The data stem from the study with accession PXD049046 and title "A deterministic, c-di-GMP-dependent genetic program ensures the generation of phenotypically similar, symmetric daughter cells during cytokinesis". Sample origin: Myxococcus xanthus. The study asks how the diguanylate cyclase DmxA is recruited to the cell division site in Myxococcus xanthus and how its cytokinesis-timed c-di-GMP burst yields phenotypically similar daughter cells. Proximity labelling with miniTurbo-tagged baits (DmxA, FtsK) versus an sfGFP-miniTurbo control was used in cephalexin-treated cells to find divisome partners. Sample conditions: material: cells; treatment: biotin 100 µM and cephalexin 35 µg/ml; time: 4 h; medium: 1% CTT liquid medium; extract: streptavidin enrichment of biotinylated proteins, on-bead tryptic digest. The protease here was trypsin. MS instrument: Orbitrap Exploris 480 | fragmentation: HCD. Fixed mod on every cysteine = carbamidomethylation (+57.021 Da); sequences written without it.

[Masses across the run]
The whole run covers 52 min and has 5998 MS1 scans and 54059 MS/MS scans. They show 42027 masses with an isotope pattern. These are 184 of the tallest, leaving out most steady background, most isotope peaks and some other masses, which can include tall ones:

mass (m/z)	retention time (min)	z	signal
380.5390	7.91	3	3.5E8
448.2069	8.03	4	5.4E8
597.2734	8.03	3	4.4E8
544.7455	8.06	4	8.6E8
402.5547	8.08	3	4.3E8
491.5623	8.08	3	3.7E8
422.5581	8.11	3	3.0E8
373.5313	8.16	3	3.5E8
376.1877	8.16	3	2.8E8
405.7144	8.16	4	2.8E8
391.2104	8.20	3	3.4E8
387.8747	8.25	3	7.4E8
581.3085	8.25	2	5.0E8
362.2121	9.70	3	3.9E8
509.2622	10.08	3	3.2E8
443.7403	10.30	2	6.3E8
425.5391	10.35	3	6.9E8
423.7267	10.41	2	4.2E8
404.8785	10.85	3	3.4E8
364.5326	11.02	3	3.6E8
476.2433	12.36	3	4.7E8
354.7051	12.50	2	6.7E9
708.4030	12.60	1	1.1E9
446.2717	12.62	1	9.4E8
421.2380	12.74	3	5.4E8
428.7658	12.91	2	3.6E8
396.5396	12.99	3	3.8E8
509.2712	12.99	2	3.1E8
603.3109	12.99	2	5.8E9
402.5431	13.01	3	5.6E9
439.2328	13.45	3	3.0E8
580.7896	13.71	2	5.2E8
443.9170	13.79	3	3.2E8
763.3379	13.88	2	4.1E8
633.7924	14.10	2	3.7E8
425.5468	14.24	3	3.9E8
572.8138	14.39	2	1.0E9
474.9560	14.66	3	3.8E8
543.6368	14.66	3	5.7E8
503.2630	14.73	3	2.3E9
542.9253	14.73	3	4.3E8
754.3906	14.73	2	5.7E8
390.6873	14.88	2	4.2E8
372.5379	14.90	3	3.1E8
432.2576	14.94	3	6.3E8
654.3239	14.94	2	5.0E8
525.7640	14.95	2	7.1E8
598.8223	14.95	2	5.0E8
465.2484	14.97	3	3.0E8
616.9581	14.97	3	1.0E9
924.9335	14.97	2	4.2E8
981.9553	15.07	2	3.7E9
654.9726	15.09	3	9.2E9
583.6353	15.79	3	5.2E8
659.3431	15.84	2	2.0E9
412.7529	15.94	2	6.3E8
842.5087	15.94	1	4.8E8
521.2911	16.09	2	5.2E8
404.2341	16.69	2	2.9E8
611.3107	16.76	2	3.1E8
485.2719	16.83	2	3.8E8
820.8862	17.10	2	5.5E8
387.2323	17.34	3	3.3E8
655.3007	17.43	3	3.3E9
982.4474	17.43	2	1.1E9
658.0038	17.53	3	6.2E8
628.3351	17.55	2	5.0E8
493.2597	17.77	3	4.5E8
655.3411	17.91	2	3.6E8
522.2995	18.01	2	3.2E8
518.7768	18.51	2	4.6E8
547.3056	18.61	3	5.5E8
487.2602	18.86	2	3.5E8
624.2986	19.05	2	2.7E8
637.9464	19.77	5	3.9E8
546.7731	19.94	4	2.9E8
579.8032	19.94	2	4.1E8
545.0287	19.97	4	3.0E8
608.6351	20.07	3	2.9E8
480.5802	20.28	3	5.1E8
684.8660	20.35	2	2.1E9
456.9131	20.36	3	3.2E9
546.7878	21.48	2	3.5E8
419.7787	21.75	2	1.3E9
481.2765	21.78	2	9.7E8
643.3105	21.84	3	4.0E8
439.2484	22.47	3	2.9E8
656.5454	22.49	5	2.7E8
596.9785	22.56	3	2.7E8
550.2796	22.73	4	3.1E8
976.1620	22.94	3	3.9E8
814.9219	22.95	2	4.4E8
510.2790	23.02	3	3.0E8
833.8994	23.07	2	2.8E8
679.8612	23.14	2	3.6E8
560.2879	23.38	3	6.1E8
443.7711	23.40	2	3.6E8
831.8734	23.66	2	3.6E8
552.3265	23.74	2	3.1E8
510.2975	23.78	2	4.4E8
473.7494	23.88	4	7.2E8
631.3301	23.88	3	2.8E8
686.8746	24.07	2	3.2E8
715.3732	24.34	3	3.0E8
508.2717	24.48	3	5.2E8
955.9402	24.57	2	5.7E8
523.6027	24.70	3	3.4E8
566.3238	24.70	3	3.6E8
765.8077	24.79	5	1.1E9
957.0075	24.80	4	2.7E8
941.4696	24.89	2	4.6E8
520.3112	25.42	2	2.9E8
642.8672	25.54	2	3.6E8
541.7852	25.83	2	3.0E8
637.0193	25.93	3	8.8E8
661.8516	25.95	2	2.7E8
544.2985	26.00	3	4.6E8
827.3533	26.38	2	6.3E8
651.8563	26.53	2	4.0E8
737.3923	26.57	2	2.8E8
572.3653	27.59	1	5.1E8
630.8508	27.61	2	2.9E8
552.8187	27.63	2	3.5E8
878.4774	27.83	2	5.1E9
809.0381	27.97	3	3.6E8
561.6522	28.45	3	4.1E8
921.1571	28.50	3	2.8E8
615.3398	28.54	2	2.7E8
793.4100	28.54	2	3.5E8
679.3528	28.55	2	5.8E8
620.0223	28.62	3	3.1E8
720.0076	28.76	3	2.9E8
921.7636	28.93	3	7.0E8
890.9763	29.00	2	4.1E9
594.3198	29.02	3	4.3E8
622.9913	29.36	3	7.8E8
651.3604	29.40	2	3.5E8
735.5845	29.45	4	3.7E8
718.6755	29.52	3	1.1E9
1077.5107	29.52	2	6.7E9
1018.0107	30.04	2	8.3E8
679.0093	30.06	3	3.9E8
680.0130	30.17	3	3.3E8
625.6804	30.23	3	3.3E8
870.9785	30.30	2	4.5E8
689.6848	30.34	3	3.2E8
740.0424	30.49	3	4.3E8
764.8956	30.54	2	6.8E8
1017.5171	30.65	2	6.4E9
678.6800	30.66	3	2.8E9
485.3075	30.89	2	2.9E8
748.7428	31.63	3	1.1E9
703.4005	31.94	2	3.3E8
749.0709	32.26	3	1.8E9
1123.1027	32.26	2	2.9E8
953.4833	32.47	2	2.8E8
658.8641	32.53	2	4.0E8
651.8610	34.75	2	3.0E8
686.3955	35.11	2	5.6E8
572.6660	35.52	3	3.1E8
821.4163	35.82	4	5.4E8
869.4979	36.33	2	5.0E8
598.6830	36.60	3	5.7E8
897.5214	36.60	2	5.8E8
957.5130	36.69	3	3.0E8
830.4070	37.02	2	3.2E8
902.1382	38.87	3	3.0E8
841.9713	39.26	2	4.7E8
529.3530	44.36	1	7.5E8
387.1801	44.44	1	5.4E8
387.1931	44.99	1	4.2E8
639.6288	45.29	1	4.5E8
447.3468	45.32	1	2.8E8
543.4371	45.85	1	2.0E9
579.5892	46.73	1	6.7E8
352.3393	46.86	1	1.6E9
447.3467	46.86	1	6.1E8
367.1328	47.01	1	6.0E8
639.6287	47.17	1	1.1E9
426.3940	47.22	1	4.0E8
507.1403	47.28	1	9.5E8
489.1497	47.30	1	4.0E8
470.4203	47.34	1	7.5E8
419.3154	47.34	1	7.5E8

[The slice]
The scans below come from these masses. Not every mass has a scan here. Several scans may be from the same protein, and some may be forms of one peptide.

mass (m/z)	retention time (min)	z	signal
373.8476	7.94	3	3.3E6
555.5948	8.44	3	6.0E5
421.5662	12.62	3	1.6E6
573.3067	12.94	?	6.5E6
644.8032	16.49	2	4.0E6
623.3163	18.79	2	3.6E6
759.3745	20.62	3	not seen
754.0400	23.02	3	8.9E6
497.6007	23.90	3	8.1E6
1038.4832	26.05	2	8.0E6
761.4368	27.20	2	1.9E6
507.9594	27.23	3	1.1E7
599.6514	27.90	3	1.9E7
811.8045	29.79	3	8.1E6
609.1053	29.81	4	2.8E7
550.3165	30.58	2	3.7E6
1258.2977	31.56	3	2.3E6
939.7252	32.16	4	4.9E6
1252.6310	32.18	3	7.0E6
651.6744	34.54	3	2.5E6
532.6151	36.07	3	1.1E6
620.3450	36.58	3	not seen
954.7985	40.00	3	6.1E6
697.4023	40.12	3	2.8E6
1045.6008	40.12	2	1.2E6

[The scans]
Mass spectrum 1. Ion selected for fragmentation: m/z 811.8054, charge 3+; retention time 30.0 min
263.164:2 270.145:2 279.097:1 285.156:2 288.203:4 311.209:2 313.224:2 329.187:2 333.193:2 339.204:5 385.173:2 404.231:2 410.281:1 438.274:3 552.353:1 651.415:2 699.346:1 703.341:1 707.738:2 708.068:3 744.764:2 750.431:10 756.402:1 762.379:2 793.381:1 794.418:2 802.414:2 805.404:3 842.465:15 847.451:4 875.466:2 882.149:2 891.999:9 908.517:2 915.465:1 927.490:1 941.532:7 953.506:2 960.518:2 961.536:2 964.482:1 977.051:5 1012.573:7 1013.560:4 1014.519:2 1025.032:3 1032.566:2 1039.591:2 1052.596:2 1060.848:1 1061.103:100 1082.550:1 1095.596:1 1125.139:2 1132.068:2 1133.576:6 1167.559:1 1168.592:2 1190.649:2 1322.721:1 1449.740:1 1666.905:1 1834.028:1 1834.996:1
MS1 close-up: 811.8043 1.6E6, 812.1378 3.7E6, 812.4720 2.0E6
Fragment matches:
y2	288.203
y14^2+	842.465
y15^2+	891.999
y16^2+	941.532
y17^2+	977.051
y18^2+	1012.573
y19^2+	1061.103
y19^3+	707.738
y20^2+	1125.139
y20^3+	750.431
b3	313.224
b4	410.281
b6	552.353
b7	651.415
y14-NH3	1666.905
y19-NH3^2+	1052.596
int. PAAV	339.204
int. PAAVV	438.274
y19^3+ isotope	708.068
Candidate: ALKPAAVVPFTPRPPLYPTELR
Estimated confidence: fairly confident

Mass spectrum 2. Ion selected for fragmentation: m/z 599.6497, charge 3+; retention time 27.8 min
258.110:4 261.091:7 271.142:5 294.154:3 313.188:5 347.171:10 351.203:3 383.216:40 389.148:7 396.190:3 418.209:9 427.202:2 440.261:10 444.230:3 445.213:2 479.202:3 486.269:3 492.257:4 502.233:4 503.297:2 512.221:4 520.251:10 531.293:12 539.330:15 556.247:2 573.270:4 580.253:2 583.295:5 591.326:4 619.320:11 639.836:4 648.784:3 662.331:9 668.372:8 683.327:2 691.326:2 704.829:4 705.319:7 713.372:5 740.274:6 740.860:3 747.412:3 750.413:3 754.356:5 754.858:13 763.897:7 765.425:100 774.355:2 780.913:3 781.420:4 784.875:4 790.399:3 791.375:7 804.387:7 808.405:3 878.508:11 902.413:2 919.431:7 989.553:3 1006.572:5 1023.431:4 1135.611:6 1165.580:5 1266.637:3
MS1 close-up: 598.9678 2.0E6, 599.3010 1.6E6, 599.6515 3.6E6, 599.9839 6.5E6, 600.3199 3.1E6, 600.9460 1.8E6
Fragment matches:
y4	440.261
y5	539.330
y6	668.372
y7	765.425
y7^2+	383.216
y8	878.508
y9	1006.572
y10	1135.611
b3	347.171
b4	418.209
b5	531.293
b6	662.331
b7	791.375
b8	919.431
y7-H2O	747.412
y14-H2O^2+	780.913
b7-NH3	774.355
b8-NH3	902.413
a5	503.297
int. EQ	258.110
int. ME	261.091
int. AQA	271.142
int. VGH	294.154
int. QAL	313.188
int. MEQ	389.148
int. QALM	444.230
int. ALME	445.213
int. LMEQ	502.233
int. PEVGH	520.251
int. PEVGHV	619.320
y14-H2O^2+ isotope	781.420
Candidate: FAQALMEQLPEVGHVK
Estimated confidence: confident

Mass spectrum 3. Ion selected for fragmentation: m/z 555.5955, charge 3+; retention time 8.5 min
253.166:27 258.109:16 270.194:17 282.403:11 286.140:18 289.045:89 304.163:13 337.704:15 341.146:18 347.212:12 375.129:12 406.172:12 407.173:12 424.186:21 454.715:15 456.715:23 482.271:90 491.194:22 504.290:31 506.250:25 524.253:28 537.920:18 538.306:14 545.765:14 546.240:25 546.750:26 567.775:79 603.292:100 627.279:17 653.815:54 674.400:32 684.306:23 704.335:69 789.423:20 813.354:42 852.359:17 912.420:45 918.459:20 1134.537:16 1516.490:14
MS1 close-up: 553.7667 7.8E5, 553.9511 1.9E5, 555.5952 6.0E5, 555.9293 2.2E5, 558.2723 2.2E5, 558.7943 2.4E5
Fragment matches:
y4	504.290
y6	674.400
y6^2+	337.704
y7	789.423
y8	918.459
y9^2+	524.253
y10	1134.537
y10^2+	567.775
y11^2+	603.292
y12^2+	653.815
y13^2+	704.335
b2	258.109
b3-H2O	341.146
int. DGL	286.140
Candidate: EQTTASEEDGLSNRK
Estimated confidence: confident

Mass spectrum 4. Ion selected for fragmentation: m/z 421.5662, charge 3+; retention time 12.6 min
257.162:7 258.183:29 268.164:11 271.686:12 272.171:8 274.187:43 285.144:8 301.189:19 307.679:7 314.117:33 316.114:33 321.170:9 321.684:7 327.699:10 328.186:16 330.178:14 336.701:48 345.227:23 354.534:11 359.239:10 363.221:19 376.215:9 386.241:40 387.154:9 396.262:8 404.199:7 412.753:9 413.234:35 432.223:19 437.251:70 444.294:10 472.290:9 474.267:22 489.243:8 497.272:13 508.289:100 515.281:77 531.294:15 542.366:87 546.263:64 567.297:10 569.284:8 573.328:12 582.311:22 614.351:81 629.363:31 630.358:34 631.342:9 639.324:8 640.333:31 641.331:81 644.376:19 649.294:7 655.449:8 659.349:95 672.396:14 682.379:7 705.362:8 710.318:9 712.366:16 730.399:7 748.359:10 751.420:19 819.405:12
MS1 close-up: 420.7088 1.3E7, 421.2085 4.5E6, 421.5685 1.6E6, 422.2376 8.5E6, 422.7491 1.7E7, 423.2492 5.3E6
Fragment matches:
y3	345.227
y4	444.294
y6	644.376
y10^2+	582.311
b6	748.359
b7	819.405
Candidate: VYRAEEAVVAR
Estimated confidence: fairly confident

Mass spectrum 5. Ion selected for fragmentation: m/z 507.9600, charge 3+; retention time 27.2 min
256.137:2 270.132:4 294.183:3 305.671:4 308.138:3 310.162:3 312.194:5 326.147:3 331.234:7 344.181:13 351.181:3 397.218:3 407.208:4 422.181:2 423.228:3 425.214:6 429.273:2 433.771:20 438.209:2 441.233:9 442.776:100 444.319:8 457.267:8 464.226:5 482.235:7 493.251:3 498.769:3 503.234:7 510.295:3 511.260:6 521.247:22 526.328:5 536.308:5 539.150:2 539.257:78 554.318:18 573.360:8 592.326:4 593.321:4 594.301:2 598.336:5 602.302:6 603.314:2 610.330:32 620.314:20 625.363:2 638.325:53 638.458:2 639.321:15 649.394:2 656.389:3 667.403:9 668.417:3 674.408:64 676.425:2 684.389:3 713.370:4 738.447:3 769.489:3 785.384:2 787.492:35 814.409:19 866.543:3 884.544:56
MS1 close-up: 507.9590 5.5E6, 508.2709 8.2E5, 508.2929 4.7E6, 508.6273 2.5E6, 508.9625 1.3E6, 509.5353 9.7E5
Fragment matches:
y3	331.234
y4	444.319
y5	573.360
y6	674.408
y7	787.492
y8	884.544
y8^2+	442.776
y13^2+	649.394
b3	326.147
b4	425.214
b5	482.235
b6	539.257
b6^2+	270.132
b7	638.325
y8-H2O^2+	433.771
y14-NH3^2+	684.389
b3-H2O	308.138
b4-H2O	407.208
b5-H2O	464.226
b6-H2O	521.247
b7-H2O	620.314
a4	397.218
a6	511.260
a7	610.330
int. PLT-H2O	294.183
int. PLT	312.194
int. LTE	344.181
int. PLTE	441.233
int. LTEL	457.267
int. PLTEL	554.318
int. PLTELI	667.403
Candidate: HSTVGGVPLTELIAK
Estimated confidence: confident

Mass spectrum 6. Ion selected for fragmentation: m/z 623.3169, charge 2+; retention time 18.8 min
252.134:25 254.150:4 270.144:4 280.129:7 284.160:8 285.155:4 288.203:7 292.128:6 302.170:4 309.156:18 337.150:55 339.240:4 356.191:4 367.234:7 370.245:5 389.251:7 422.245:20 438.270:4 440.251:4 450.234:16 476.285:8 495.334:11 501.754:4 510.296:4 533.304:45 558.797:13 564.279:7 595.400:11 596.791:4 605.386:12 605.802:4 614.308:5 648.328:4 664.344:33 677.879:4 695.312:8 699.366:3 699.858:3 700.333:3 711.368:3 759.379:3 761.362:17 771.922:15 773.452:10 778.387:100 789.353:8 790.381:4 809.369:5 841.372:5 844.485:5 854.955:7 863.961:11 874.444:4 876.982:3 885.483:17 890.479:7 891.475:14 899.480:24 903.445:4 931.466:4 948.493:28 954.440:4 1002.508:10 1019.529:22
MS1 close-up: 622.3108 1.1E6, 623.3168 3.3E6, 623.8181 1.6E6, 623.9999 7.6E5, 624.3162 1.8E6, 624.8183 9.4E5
Fragment matches:
y2	288.203
y3	389.251
y4	476.285
y5	533.304
y6	664.344
y7	778.387
y8	891.475
y9	948.493
y10	1019.529
y11^2+	558.797
y7-NH3	761.362
y8-NH3	874.444
y9-NH3	931.466
y10-NH3	1002.508
y10-NH3^2+	501.754
b3-H2O	280.129
b4-H2O	337.150
b5-H2O	450.234
b6-H2O	564.279
b7-H2O	695.312
a3	270.144
parent-H2O^2+	614.308
int. STL-H2O	284.160
int. GLN	285.155
int. STL	302.170
int. AGLN	356.191
Candidate: EPAGLNMGSTLR
Estimated confidence: confident

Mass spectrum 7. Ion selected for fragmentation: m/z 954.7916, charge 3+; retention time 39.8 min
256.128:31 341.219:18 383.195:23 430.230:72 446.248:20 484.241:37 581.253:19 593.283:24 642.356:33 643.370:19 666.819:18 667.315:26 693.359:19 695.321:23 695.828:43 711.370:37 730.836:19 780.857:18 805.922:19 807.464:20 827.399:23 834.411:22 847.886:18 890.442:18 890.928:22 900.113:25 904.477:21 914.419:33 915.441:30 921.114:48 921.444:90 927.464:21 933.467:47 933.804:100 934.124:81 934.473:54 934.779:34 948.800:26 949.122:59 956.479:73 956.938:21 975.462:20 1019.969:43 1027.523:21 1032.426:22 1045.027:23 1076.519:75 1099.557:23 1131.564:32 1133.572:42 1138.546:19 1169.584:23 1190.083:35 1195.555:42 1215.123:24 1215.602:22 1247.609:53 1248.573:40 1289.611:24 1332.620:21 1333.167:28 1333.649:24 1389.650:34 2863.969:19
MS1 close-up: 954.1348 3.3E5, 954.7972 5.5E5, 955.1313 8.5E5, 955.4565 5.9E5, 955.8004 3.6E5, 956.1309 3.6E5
Fragment matches:
y6	642.356
y10	1138.546
y11	1195.555
y12	1332.620
y12^2+	666.819
y13	1389.650
y13^2+	695.321
y19^2+	1019.969
y20^2+	1076.519
y22^2+	1190.083
y23^2+	1247.609
y26^3+	921.114
b3	256.128
b5	484.241
b7	711.370
b16^2+	834.411
y11-CH4SO	1131.564
b6-NH3	581.253
b7-H2O	693.359
b18-H2O^2+	927.464
parent-CH4SO^3+	933.467
parent-H2O^3+	948.800
parent-NH3^3+	949.122
int. NLL	341.219
int. PGLD	383.195
y12^2+ isotope	667.315
y26^3+ isotope	921.444
parent-CH4SO^3+ isotope	933.804
Candidate: TPGLDNLLQMSGFVGHGFMM(+15.99)APAVAER
Estimated confidence: tentative
Not ruled out: TPGLDNLLQMSGFVGHGFM(+15.99)MAPAVAER, tentative
The fragments leave the site open.

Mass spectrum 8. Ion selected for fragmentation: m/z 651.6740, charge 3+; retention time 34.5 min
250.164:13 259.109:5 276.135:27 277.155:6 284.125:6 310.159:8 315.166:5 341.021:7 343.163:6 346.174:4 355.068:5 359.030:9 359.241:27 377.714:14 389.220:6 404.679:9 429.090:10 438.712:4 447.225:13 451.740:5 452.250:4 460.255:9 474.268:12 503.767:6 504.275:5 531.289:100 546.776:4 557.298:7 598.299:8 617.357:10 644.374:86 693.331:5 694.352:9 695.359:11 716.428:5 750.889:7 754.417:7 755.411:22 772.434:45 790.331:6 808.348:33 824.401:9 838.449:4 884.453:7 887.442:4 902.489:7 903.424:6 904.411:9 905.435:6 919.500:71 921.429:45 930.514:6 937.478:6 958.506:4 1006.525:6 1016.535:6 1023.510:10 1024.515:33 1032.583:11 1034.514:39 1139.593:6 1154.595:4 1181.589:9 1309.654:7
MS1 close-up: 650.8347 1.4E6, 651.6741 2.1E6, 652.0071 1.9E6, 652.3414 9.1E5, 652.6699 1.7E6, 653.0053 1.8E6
Fragment matches:
y3	359.241
y4	474.268
y5	531.289
y6	644.374
y7	772.434
y8	919.500
y8^2+	460.255
y9	1032.583
b7	808.348
b7^2+	404.679
b8	921.429
b9	1034.514
b10	1181.589
b11	1309.654
y7-H2O	754.417
y7-NH3	755.411
y7-H2O^2+	377.714
y8-NH3^2+	451.740
b7-H2O	790.331
b8-H2O	903.424
b8-NH3	904.411
a9	1006.525
int. FQ	276.135
int. NDL	343.163
int. IFQ	389.220
Candidate: AKESYNDLIFQLGDLAR
Estimated confidence: confident

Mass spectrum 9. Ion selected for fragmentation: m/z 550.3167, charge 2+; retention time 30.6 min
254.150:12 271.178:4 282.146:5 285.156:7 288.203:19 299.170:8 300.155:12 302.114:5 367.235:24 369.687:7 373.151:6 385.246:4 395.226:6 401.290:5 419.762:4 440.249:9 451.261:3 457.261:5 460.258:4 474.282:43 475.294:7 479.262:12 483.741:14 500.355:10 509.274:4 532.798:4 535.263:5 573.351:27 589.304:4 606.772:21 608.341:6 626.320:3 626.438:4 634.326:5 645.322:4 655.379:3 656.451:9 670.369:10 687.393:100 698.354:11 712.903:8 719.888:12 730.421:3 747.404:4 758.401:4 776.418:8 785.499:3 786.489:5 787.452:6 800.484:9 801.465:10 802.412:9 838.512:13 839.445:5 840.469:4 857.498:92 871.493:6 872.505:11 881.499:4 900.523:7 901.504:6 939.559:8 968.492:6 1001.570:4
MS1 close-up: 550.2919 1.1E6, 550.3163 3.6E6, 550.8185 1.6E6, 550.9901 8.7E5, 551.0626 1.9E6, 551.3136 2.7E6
Fragment matches:
y2	288.203
y3	474.282
y4	573.351
y5	687.393
y6	800.484
y7	857.498
b3	300.155
y2-NH3	271.178
y5-NH3	670.369
y7-NH3	840.469
b3-H2O	282.146
b4-H2O	395.226
b5-H2O	509.274
b6-H2O	608.341
int. GIN	285.156
Candidate: ELGINVWLR
Estimated confidence: confident

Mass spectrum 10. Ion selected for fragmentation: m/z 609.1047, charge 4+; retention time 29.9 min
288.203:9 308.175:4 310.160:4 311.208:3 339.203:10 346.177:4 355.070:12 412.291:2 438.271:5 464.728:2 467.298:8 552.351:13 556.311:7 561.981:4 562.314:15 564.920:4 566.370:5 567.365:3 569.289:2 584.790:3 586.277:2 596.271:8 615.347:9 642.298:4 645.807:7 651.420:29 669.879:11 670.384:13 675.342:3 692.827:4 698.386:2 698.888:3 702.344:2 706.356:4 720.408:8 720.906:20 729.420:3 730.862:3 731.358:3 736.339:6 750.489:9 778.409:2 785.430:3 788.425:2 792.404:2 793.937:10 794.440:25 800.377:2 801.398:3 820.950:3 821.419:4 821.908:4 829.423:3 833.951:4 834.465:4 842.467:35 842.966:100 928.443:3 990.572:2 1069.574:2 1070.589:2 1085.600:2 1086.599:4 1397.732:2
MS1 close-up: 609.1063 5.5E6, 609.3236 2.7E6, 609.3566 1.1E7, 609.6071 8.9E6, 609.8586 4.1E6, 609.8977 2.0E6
The same neutral mass as scan 1, in a different charge state and at about the same time. Shared peaks include scan 1's b6, b7, y2 and y14^2+.
Fragment matches:
y2	288.203
y5	615.347
y5^2+	308.175
y6	778.409
y9	1085.600
y11^2+	669.879
y12^2+	720.408
y13^2+	793.937
y14^2+	842.467
y14^3+	561.981
b6	552.351
b7	651.420
b8	750.489
y13-NH3^2+	785.430
y14-NH3^2+	833.951
int. PAAV	339.203
int. PFT	346.177
int. PAAVV	438.271
y11^2+ isotope	670.384
Candidate: ALKPAAVVPFTPRPPLYPTELR
Estimated confidence: fairly confident

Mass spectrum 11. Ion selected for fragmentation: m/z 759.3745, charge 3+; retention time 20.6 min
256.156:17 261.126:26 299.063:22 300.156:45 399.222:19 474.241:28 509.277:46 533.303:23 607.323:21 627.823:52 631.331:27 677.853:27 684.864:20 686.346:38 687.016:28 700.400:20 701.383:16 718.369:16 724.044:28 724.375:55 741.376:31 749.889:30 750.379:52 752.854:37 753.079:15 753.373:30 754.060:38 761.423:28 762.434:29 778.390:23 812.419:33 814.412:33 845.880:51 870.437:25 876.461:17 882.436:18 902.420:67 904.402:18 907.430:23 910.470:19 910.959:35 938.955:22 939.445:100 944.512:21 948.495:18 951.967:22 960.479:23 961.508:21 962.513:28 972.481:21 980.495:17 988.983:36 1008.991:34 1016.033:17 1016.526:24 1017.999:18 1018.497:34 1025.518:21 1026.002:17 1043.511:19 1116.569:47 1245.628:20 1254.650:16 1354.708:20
Relative to scan 6, the neutral mass is about 1030.48 Da heavier. The peaks in common include that scan's y5, y7 and y9.
Fragment matches:
y5	533.303
y7	778.390
y9	948.495
y12	1245.628
y17^2+	882.436
y19^2+	939.445
y20^2+	988.983
b3	300.156
b4	399.222
y18-NH3^2+	902.420
parent-H2O^3+	753.373
Candidate: GEIVGGM(+15.99)GDAKEPAGLNMGSTLR
Estimated confidence: fairly confident

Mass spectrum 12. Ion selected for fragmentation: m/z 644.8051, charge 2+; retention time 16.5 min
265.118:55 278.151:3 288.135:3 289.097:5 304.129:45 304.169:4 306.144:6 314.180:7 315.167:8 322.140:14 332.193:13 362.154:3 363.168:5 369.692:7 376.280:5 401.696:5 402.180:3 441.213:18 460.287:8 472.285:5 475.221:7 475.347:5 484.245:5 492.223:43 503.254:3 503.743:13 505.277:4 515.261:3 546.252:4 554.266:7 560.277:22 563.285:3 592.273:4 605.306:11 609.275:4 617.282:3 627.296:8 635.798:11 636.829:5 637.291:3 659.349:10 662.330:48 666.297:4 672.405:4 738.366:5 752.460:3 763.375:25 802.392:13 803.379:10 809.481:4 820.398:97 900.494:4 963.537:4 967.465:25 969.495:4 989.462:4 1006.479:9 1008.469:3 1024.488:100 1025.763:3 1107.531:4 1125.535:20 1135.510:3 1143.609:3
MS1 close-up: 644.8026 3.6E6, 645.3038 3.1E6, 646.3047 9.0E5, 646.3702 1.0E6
Fragment matches:
y3	332.193
y4	492.223
y5	605.306
y6	662.330
y7	763.375
y8	820.398
y9	967.465
y10	1024.488
y11	1125.535
b2	265.118
b3	322.140
y3-H2O	314.180
y3-NH3	315.167
y8-H2O	802.392
y8-NH3	803.379
y8-H2O^2+	401.696
y10-H2O	1006.479
y10-H2O^2+	503.743
y11-H2O	1107.531
y11-H2O^2+	554.266
b3-H2O	304.129
parent-H2O^2+	635.798
int. TGF-H2O	288.135
int. CQ	289.097
int. TGF	306.144
int. TGFG	363.168
int. ICQ	402.180
Candidate: YTGFGTGICQGK
Estimated confidence: confident

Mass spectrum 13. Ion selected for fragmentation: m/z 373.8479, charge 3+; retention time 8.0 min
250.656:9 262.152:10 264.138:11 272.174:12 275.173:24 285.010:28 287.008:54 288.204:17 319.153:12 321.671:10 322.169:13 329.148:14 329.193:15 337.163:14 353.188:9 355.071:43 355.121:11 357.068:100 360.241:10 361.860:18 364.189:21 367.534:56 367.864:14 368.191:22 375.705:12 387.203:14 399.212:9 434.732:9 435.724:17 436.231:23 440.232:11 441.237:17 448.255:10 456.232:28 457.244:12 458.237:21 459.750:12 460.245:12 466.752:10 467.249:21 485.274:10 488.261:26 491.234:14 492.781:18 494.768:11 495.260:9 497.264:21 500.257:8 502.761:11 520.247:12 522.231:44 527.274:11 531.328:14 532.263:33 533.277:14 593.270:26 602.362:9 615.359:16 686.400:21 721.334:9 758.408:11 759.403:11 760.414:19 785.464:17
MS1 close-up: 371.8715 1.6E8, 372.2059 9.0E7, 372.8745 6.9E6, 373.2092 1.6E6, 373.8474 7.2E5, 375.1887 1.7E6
Fragment matches:
y2	262.152
y3	399.212
y4	456.232
y5	527.274
y5^2+	264.138
b4	522.231
b5	593.270
b7	721.334
Candidate: RYSDAAGHSR
Estimated confidence: fairly confident

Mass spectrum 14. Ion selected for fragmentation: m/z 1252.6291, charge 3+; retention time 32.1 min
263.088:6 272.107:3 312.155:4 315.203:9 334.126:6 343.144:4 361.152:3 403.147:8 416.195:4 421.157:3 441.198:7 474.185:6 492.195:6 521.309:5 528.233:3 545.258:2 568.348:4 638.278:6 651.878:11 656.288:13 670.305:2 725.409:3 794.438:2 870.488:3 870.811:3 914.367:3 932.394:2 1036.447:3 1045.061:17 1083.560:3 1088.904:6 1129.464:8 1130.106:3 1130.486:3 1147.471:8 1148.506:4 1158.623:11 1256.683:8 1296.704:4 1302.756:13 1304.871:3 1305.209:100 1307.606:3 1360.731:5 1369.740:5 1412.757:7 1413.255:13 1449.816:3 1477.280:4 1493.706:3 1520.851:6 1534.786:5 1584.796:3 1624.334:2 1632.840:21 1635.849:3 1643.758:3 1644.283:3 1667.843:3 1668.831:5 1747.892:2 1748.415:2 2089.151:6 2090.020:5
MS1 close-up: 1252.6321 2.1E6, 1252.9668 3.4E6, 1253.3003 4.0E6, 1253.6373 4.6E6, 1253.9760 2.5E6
Fragment matches:
y3	315.203
y6	568.348
y8	794.438
y13	1302.756
y13^2+	651.878
y14	1449.816
y14^2+	725.409
y15	1520.851
y20^2+	1045.061
y22^2+	1130.106
y23^2+	1158.623
y25^2+	1256.683
y26^2+	1305.209
y28^2+	1412.757
y29^2+	1477.280
y30^2+	1534.786
y32^2+	1632.840
b2	263.088
b3	334.126
b4	421.157
b5	492.195
b9	932.394
b11	1147.471
y26-NH3^2+	1296.704
y27-NH3^2+	1360.731
y32-NH3^2+	1624.334
b4-H2O	403.147
b5-H2O	474.185
b7-H2O	670.305
b9-H2O	914.367
b11-H2O	1129.464
int. PVD	312.155
int. MASA	361.152
int. PVDE	441.198
int. PPVGGL	521.309
int. PVDES	528.233
int. PVDESQ	656.288
y28^2+ isotope	1413.255
Candidate: MMASAPVDESQPPVGGLPQEVDAFPAALRPEGPVPAK
Estimated confidence: confident

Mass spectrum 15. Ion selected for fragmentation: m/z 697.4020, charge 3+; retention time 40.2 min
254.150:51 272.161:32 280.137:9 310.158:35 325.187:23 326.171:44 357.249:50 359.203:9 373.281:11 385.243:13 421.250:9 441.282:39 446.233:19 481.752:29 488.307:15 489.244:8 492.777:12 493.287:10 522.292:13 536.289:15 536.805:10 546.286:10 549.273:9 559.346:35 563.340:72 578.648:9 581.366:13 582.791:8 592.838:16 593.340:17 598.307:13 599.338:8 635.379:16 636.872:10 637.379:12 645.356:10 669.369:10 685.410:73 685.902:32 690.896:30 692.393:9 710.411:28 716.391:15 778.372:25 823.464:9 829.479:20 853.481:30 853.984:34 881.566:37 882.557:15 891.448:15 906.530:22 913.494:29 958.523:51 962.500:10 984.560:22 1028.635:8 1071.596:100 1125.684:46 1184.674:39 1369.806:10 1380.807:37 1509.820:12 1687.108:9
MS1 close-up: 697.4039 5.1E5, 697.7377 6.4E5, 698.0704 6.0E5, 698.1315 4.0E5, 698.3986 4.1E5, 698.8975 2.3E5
Fragment matches:
y3	373.281
y4	488.307
y5	559.346
y7	984.560
y7^2+	492.777
y8	1071.596
y8^2+	536.289
y9	1184.674
y9^2+	592.838
y11	1380.807
y11^2+	690.896
y12	1509.820
y14^2+	853.481
b3	272.161
b4	385.243
b6	581.366
b7	710.411
b9	906.530
b3-H2O	254.150
b7-H2O	692.393
a4	357.249
int. PVE	326.171
int. PVEPV	522.292
int. PVEPVL	635.379
y9^2+ isotope	593.340
y14^2+ isotope	853.984
Candidate: LTGLPVEPVLSAK(+226.08)ADILK
Estimated confidence: fairly confident

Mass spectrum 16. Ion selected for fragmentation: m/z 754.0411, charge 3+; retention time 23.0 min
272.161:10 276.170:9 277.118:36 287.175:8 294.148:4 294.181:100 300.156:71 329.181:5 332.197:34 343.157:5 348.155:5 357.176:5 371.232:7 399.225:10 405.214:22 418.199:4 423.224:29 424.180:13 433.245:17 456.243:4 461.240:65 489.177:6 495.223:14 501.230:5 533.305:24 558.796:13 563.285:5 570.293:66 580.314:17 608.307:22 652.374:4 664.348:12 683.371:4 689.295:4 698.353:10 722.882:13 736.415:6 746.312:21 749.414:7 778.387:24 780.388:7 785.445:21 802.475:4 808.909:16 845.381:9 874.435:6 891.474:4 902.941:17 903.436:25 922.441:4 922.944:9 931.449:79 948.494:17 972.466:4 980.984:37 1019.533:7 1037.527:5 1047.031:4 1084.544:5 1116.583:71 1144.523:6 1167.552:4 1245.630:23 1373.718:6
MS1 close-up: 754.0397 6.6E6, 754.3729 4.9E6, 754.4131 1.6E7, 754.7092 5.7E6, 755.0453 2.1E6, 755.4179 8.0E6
Relative to scan 11, the neutral mass is about 16.00 Da lighter. Shared peaks include that scan's b3, b4, y5, y7, y9 and y12. Shifted by that mass, divided by the ion's charge: scan 11's y17^2+ to 874.435, y19^2+ to 931.449, y20^2+ to 980.984.
Fragment matches:
y5	533.305
y6	664.348
y7	778.387
y8	891.474
y9	948.494
y10	1019.533
y11	1116.583
y11^2+	558.796
y12	1245.630
y13	1373.718
y14^2+	722.882
y16^2+	808.909
y17^2+	874.435
y18^2+	902.941
y19^2+	931.449
y20^2+	980.984
y21^2+	1037.527
b3	300.156
b4	399.225
b5	456.243
b12	1144.523
y19-H2O^2+	922.441
y19-NH3^2+	922.944
y20-NH3^2+	972.466
a3	272.161
a4	371.232
int. AKE	329.181
y18^2+ isotope	903.436
Candidate: GEIVGGMGDAKEPAGLNMGSTLR
Estimated confidence: confident

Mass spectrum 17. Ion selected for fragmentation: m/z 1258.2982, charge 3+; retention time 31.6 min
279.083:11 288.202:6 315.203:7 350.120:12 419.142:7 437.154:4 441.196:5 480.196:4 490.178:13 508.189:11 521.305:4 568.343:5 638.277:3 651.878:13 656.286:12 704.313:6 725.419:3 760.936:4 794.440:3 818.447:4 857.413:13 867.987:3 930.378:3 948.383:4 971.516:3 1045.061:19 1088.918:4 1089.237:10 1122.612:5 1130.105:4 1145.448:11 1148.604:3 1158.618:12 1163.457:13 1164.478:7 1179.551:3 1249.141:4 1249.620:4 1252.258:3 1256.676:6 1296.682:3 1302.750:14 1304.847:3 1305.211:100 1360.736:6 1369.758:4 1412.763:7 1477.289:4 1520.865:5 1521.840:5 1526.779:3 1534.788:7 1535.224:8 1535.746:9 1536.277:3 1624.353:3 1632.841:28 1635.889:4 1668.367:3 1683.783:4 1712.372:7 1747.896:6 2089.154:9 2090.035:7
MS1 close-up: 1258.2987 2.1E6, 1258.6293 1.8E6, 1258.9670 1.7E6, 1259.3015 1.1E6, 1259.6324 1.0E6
Fragment matches:
y3	315.203
y6	568.343
y8	794.440
y13	1302.750
y13^2+	651.878
y14^2+	725.419
y15	1520.865
y15^2+	760.936
y16	1635.889
y16^2+	818.447
y17^2+	867.987
y20^2+	1045.061
y22^2+	1130.105
y23^2+	1158.618
y25^2+	1256.676
y26^2+	1305.211
y28^2+	1412.763
y29^2+	1477.289
y30^2+	1534.788
y32^2+	1632.841
y33^2+	1668.367
b2	279.083
b3	350.120
b4	437.154
b5	508.189
b7	704.313
b9	948.383
b11	1163.457
b17	1683.783
y26-NH3^2+	1296.682
y27-NH3^2+	1360.736
y32-NH3^2+	1624.353
b4-H2O	419.142
b5-H2O	490.178
b9-H2O	930.378
b11-H2O	1145.448
a5	480.196
int. PVDE	441.196
int. PPVGGL	521.305
int. PVDESQ	656.286
Candidate: M(+15.99)MASAPVDESQPPVGGLPQEVDAFPAALRPEGPVPAK isolated at M+1
Estimated confidence: tentative
Not ruled out: MM(+15.99)ASAPVDESQPPVGGLPQEVDAFPAALRPEGPVPAK isolated at M+1, tentative
The fragments leave the site open.

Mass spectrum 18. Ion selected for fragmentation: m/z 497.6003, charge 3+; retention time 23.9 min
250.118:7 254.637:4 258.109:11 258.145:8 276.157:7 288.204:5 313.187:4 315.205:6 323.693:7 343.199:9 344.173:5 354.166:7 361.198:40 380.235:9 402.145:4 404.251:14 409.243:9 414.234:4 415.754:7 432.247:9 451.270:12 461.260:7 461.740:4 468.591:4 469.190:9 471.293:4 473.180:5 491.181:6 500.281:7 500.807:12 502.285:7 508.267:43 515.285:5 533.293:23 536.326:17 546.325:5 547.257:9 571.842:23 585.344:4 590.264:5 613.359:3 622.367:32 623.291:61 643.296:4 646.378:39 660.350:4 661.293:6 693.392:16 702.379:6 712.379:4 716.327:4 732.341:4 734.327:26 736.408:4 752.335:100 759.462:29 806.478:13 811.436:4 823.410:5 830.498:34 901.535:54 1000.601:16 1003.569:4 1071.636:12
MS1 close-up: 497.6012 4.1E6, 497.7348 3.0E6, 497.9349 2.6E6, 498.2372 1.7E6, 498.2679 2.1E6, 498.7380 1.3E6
Fragment matches:
y2	276.157
y3	404.251
y4	533.293
y5	646.378
y5^2+	323.693
y6	759.462
y6^2+	380.235
y7	830.498
y7^2+	415.754
y8	901.535
y8^2+	451.270
y9	1000.601
y9^2+	500.807
y10	1071.636
y10^2+	536.326
y11^2+	571.842
y12^2+	622.367
y13^2+	702.379
y13^3+	468.591
b6	590.264
b7	661.293
b8	732.341
y2-H2O	258.145
y4-H2O	515.285
y12-H2O^2+	613.359
b4-H2O	402.145
b5-H2O	473.180
b7-H2O	643.296
int. AAVA	313.187
int. TAAV	343.199
Candidate: SCTAAVAALLEKEK
Estimated confidence: confident

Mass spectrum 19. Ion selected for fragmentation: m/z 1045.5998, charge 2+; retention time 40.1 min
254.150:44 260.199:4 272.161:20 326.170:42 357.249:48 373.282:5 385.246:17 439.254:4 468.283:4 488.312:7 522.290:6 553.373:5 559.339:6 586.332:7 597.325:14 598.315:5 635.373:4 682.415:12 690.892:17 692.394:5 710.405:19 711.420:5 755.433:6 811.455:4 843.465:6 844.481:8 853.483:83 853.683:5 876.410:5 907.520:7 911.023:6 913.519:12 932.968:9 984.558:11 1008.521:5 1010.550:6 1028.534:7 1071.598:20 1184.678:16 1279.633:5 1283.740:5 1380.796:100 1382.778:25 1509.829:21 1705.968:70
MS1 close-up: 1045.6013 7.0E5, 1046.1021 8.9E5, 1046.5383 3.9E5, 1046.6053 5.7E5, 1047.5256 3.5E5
Same neutral mass as scan 15, in a different charge state and at about the same time. Shared peaks include that scan's y5, y7, y8, y9, y11, y11^2+, y12 and y14^2+.
Fragment matches:
y2	260.199
y3	373.282
y4	488.312
y5	559.339
y6	913.519
y7	984.558
y8	1071.598
y9	1184.678
y10	1283.740
y11	1380.796
y11^2+	690.892
y12	1509.829
y12^2+	755.433
y14	1705.968
y14^2+	853.483
b3	272.161
b4	385.246
b7	710.405
y14-H2O^2+	844.481
b3-H2O	254.150
b7-H2O	692.394
a4	357.249
a7	682.415
int. PVE	326.170
int. LPVE	439.254
int. PVLSA	468.283
int. PVEPV	522.290
Candidate: LTGLPVEPVLSAK(+226.08)ADILK
Estimated confidence: fairly confident

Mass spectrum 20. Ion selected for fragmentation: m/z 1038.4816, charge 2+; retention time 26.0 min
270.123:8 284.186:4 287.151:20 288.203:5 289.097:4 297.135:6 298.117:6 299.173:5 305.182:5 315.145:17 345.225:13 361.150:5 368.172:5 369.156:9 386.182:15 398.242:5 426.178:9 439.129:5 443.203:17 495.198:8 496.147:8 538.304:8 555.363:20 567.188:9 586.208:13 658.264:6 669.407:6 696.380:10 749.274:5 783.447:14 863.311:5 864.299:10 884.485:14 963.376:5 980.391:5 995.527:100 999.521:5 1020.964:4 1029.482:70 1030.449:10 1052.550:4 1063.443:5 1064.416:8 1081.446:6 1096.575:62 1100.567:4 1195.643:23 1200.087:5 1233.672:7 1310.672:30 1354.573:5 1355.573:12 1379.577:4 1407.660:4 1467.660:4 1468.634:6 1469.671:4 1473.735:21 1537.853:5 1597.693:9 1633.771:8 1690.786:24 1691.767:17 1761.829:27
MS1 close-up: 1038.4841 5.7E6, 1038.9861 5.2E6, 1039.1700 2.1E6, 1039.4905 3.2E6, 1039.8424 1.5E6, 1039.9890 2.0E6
Fragment matches:
y3	345.225
y5	555.363
y6	669.407
y7	783.447
y9	995.527
y10	1096.575
y11	1195.643
y12	1310.672
y13	1473.735
y14	1633.771
y15	1690.786
y16	1761.829
b2	315.145
b3	386.182
b4	443.203
b8	980.391
b9	1081.446
b2-H2O	297.135
b2-NH3	298.117
b3-H2O	368.172
b3-NH3	369.156
b4-NH3	426.178
b5-NH3	586.208
b6-NH3	749.274
b7-H2O	863.311
b7-NH3	864.299
b8-NH3	963.376
b9-NH3	1064.416
a2	287.151
parent-H2O^2+	1029.482
int. AGC	289.097
int. CYD	439.129
int. GCYD	496.147
Candidate: QWAGCYDVTPDNNPILGR
Estimated confidence: confident

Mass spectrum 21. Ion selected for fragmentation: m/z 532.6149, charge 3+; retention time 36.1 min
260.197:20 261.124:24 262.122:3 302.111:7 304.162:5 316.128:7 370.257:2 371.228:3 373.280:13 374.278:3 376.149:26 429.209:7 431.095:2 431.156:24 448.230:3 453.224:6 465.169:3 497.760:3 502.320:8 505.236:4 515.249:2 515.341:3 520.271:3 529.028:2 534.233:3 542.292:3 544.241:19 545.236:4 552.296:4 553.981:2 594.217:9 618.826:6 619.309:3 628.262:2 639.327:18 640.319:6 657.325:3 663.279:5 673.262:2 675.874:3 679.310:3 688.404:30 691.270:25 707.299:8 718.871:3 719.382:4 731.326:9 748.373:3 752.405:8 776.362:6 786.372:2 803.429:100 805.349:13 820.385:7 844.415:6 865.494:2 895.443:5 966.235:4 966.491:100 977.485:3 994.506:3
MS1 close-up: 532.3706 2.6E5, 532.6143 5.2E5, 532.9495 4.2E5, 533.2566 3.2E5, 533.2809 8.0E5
Fragment matches:
y3	453.224
y4	552.296
y5	639.327
y6	752.405
y7	865.494
y8^2+	497.760
b4	505.236
b6	731.326
b7	844.415
Candidate: NKFDPELLSVFMR
Estimated confidence: leaning

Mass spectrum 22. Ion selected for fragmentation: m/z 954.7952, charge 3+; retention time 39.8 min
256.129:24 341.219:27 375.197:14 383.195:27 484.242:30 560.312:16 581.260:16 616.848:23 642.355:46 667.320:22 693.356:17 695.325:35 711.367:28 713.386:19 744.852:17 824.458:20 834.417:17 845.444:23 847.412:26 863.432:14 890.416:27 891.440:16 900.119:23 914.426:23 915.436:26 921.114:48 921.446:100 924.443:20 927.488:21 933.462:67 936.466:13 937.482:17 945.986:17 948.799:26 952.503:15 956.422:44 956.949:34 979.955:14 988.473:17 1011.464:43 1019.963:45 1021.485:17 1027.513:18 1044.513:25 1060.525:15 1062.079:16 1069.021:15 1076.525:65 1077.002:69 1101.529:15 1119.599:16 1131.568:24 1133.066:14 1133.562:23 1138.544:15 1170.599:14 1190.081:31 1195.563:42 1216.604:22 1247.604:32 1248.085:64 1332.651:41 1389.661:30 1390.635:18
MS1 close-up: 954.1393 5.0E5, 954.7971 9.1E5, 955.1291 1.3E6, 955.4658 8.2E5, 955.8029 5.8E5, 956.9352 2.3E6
Fragment matches:
y3	375.197
y6	642.355
y7	713.386
y10	1138.544
y11	1195.563
y13	1389.661
y13^2+	695.325
y14^2+	744.852
y17^2+	890.416
y19^2+	1019.963
y20^2+	1076.525
y21^2+	1133.066
y22^2+	1190.081
y23^2+	1247.604
y25^2+	1332.651
y26^3+	921.114
b3	256.129
b5	484.242
b7	711.367
b8	824.458
b9	952.503
b11	1170.599
b16^2+	834.417
b18^2+	936.466
y11-CH4SO	1131.568
y19-NH3^2+	1011.464
y20-CH4SO^2+	1044.513
b6-NH3	581.260
b7-H2O	693.356
parent-CH4SO^3+	933.462
parent-H2O^3+	948.799
int. NLL	341.219
int. PGLD	383.195
y26^3+ isotope	921.446
y21^2+ isotope	1133.562
Candidate: TPGLDNLLQMSGFVGHGFMM(+15.99)APAVAER
Estimated confidence: tentative
Not ruled out: TPGLDNLLQMSGFVGHGFM(+15.99)MAPAVAER, doubtful
The fragments leave the site open.

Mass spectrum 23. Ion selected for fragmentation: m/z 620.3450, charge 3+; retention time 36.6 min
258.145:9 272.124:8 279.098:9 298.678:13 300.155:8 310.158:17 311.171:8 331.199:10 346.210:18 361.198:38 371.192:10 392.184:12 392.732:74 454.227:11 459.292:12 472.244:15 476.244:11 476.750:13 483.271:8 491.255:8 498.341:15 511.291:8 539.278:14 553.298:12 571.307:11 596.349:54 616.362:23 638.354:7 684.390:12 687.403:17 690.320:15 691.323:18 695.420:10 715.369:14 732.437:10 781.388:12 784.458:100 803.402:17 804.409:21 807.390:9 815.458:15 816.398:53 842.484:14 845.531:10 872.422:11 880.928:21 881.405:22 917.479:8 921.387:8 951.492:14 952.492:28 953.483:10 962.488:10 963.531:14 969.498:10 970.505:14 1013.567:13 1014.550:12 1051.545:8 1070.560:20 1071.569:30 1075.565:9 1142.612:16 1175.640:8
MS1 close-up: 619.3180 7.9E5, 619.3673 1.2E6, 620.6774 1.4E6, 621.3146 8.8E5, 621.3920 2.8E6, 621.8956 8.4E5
Fragment matches:
y6	616.362
y7	687.403
y8	784.458
y8^2+	392.732
y11	1175.640
b3	258.145
b5	472.244
b6	571.307
b7	684.390
b9	962.488
b10	1075.565
b5-H2O	454.227
b6-H2O	553.298
int. GDV	272.124
int. EGL	300.155
int. GDVV	371.192
int. LYD	392.184
Candidate: SLGDVVLYDIPAAEGLVK
Estimated confidence: fairly confident

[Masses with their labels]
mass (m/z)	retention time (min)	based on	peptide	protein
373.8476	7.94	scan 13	RYSDAAGHSR	Sarcosine oxidase, beta subunit family protein (Q1D5D0)
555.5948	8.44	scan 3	EQTTASEEDGLSNRK	HD-GYP domain-containing protein (A0A7Y4MVZ3)
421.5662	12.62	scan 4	VYRAEEAVVAR	Uncharacterized protein (A0A7Y4MU85)
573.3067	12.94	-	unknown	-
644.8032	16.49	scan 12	YTGFGTGICQGK	Sarcosine oxidase, beta subunit family protein (Q1D5D0)
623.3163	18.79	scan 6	EPAGLNMGSTLR	Sarcosine oxidase, beta subunit family protein (Q1D5D0)
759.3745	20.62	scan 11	GEIVGGM(+15.99)GDAKEPAGLNMGSTLR	Sarcosine oxidase, beta subunit family protein (Q1D5D0)
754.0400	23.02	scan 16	GEIVGGMGDAKEPAGLNMGSTLR	Sarcosine oxidase, beta subunit family protein (Q1D5D0)
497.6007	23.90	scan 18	SCTAAVAALLEKEK	Sarcosine oxidase, beta subunit family protein (Q1D5D0)
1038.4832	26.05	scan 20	QWAGCYDVTPDNNPILGR	Sarcosine oxidase, beta subunit family protein (Q1D5D0)
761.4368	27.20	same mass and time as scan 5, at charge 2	HSTVGGVPLTELIAK	mdh
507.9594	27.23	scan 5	HSTVGGVPLTELIAK	mdh
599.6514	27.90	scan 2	FAQALMEQLPEVGHVK	Sarcosine oxidase, beta subunit family protein (Q1D5D0)
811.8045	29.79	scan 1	ALKPAAVVPFTPRPPLYPTELR	Sarcosine oxidase, beta subunit family protein (Q1D5D0)
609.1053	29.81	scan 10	ALKPAAVVPFTPRPPLYPTELR	Sarcosine oxidase, beta subunit family protein (Q1D5D0)
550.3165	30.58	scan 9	ELGINVWLR	Sarcosine oxidase, beta subunit family protein (Q1D5D0)
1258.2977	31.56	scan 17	M(+15.99)MASAPVDESQPPVGGLPQEVDAFPAALRPEGPVPAK isolated at M+1 (site uncertain)	Sarcosine oxidase, beta subunit family protein (Q1D5D0)
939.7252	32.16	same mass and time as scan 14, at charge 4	MMASAPVDESQPPVGGLPQEVDAFPAALRPEGPVPAK	Sarcosine oxidase, beta subunit family protein (Q1D5D0)
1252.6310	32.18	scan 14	MMASAPVDESQPPVGGLPQEVDAFPAALRPEGPVPAK	Sarcosine oxidase, beta subunit family protein (Q1D5D0)
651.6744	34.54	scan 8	AKESYNDLIFQLGDLAR	Uncharacterized protein (A0A7Y4MU85)
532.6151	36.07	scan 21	NKFDPELLSVFMR (uncertain)	HD-GYP domain-containing protein (A0A7Y4MVZ3), if the peptide is right
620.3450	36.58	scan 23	SLGDVVLYDIPAAEGLVK	mdh
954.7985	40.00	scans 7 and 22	TPGLDNLLQMSGFVGHGFMM(+15.99)APAVAER (site uncertain)	Sarcosine oxidase, beta subunit family protein (Q1D5D0)
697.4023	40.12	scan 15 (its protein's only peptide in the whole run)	LTGLPVEPVLSAK(+226.08)ADILK	Type II secretion system protein E (A0AAE6KRZ8) (rests on one peptide)
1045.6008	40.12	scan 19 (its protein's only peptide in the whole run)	LTGLPVEPVLSAK(+226.08)ADILK	Type II secretion system protein E (A0AAE6KRZ8) (rests on one peptide)

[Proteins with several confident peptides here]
- Scans 1, 2, 6, 7, 9, 10, 11, 12, 13, 14, 16, 17, 18, 20 and 22: 11 peptides of Sarcosine oxidase, beta subunit family protein (MXAN_3963, Q1D5D0). These scans cover residues 34-118, 191-199, 370-392, 397-412, 416-460 and 481-490 of its 505 residues.
- Scans 4 and 8: 2 peptides of Uncharacterized protein (HNV28_29650, A0A7Y4MU85). These scans cover residues 2-18 and 34-44 of its 256 residues.
- Scans 5 and 23: 2 peptides of Malate dehydrogenase (mdh, Q6ZZC6). These scans cover residues 29-46 and 191-205 of its 314 residues.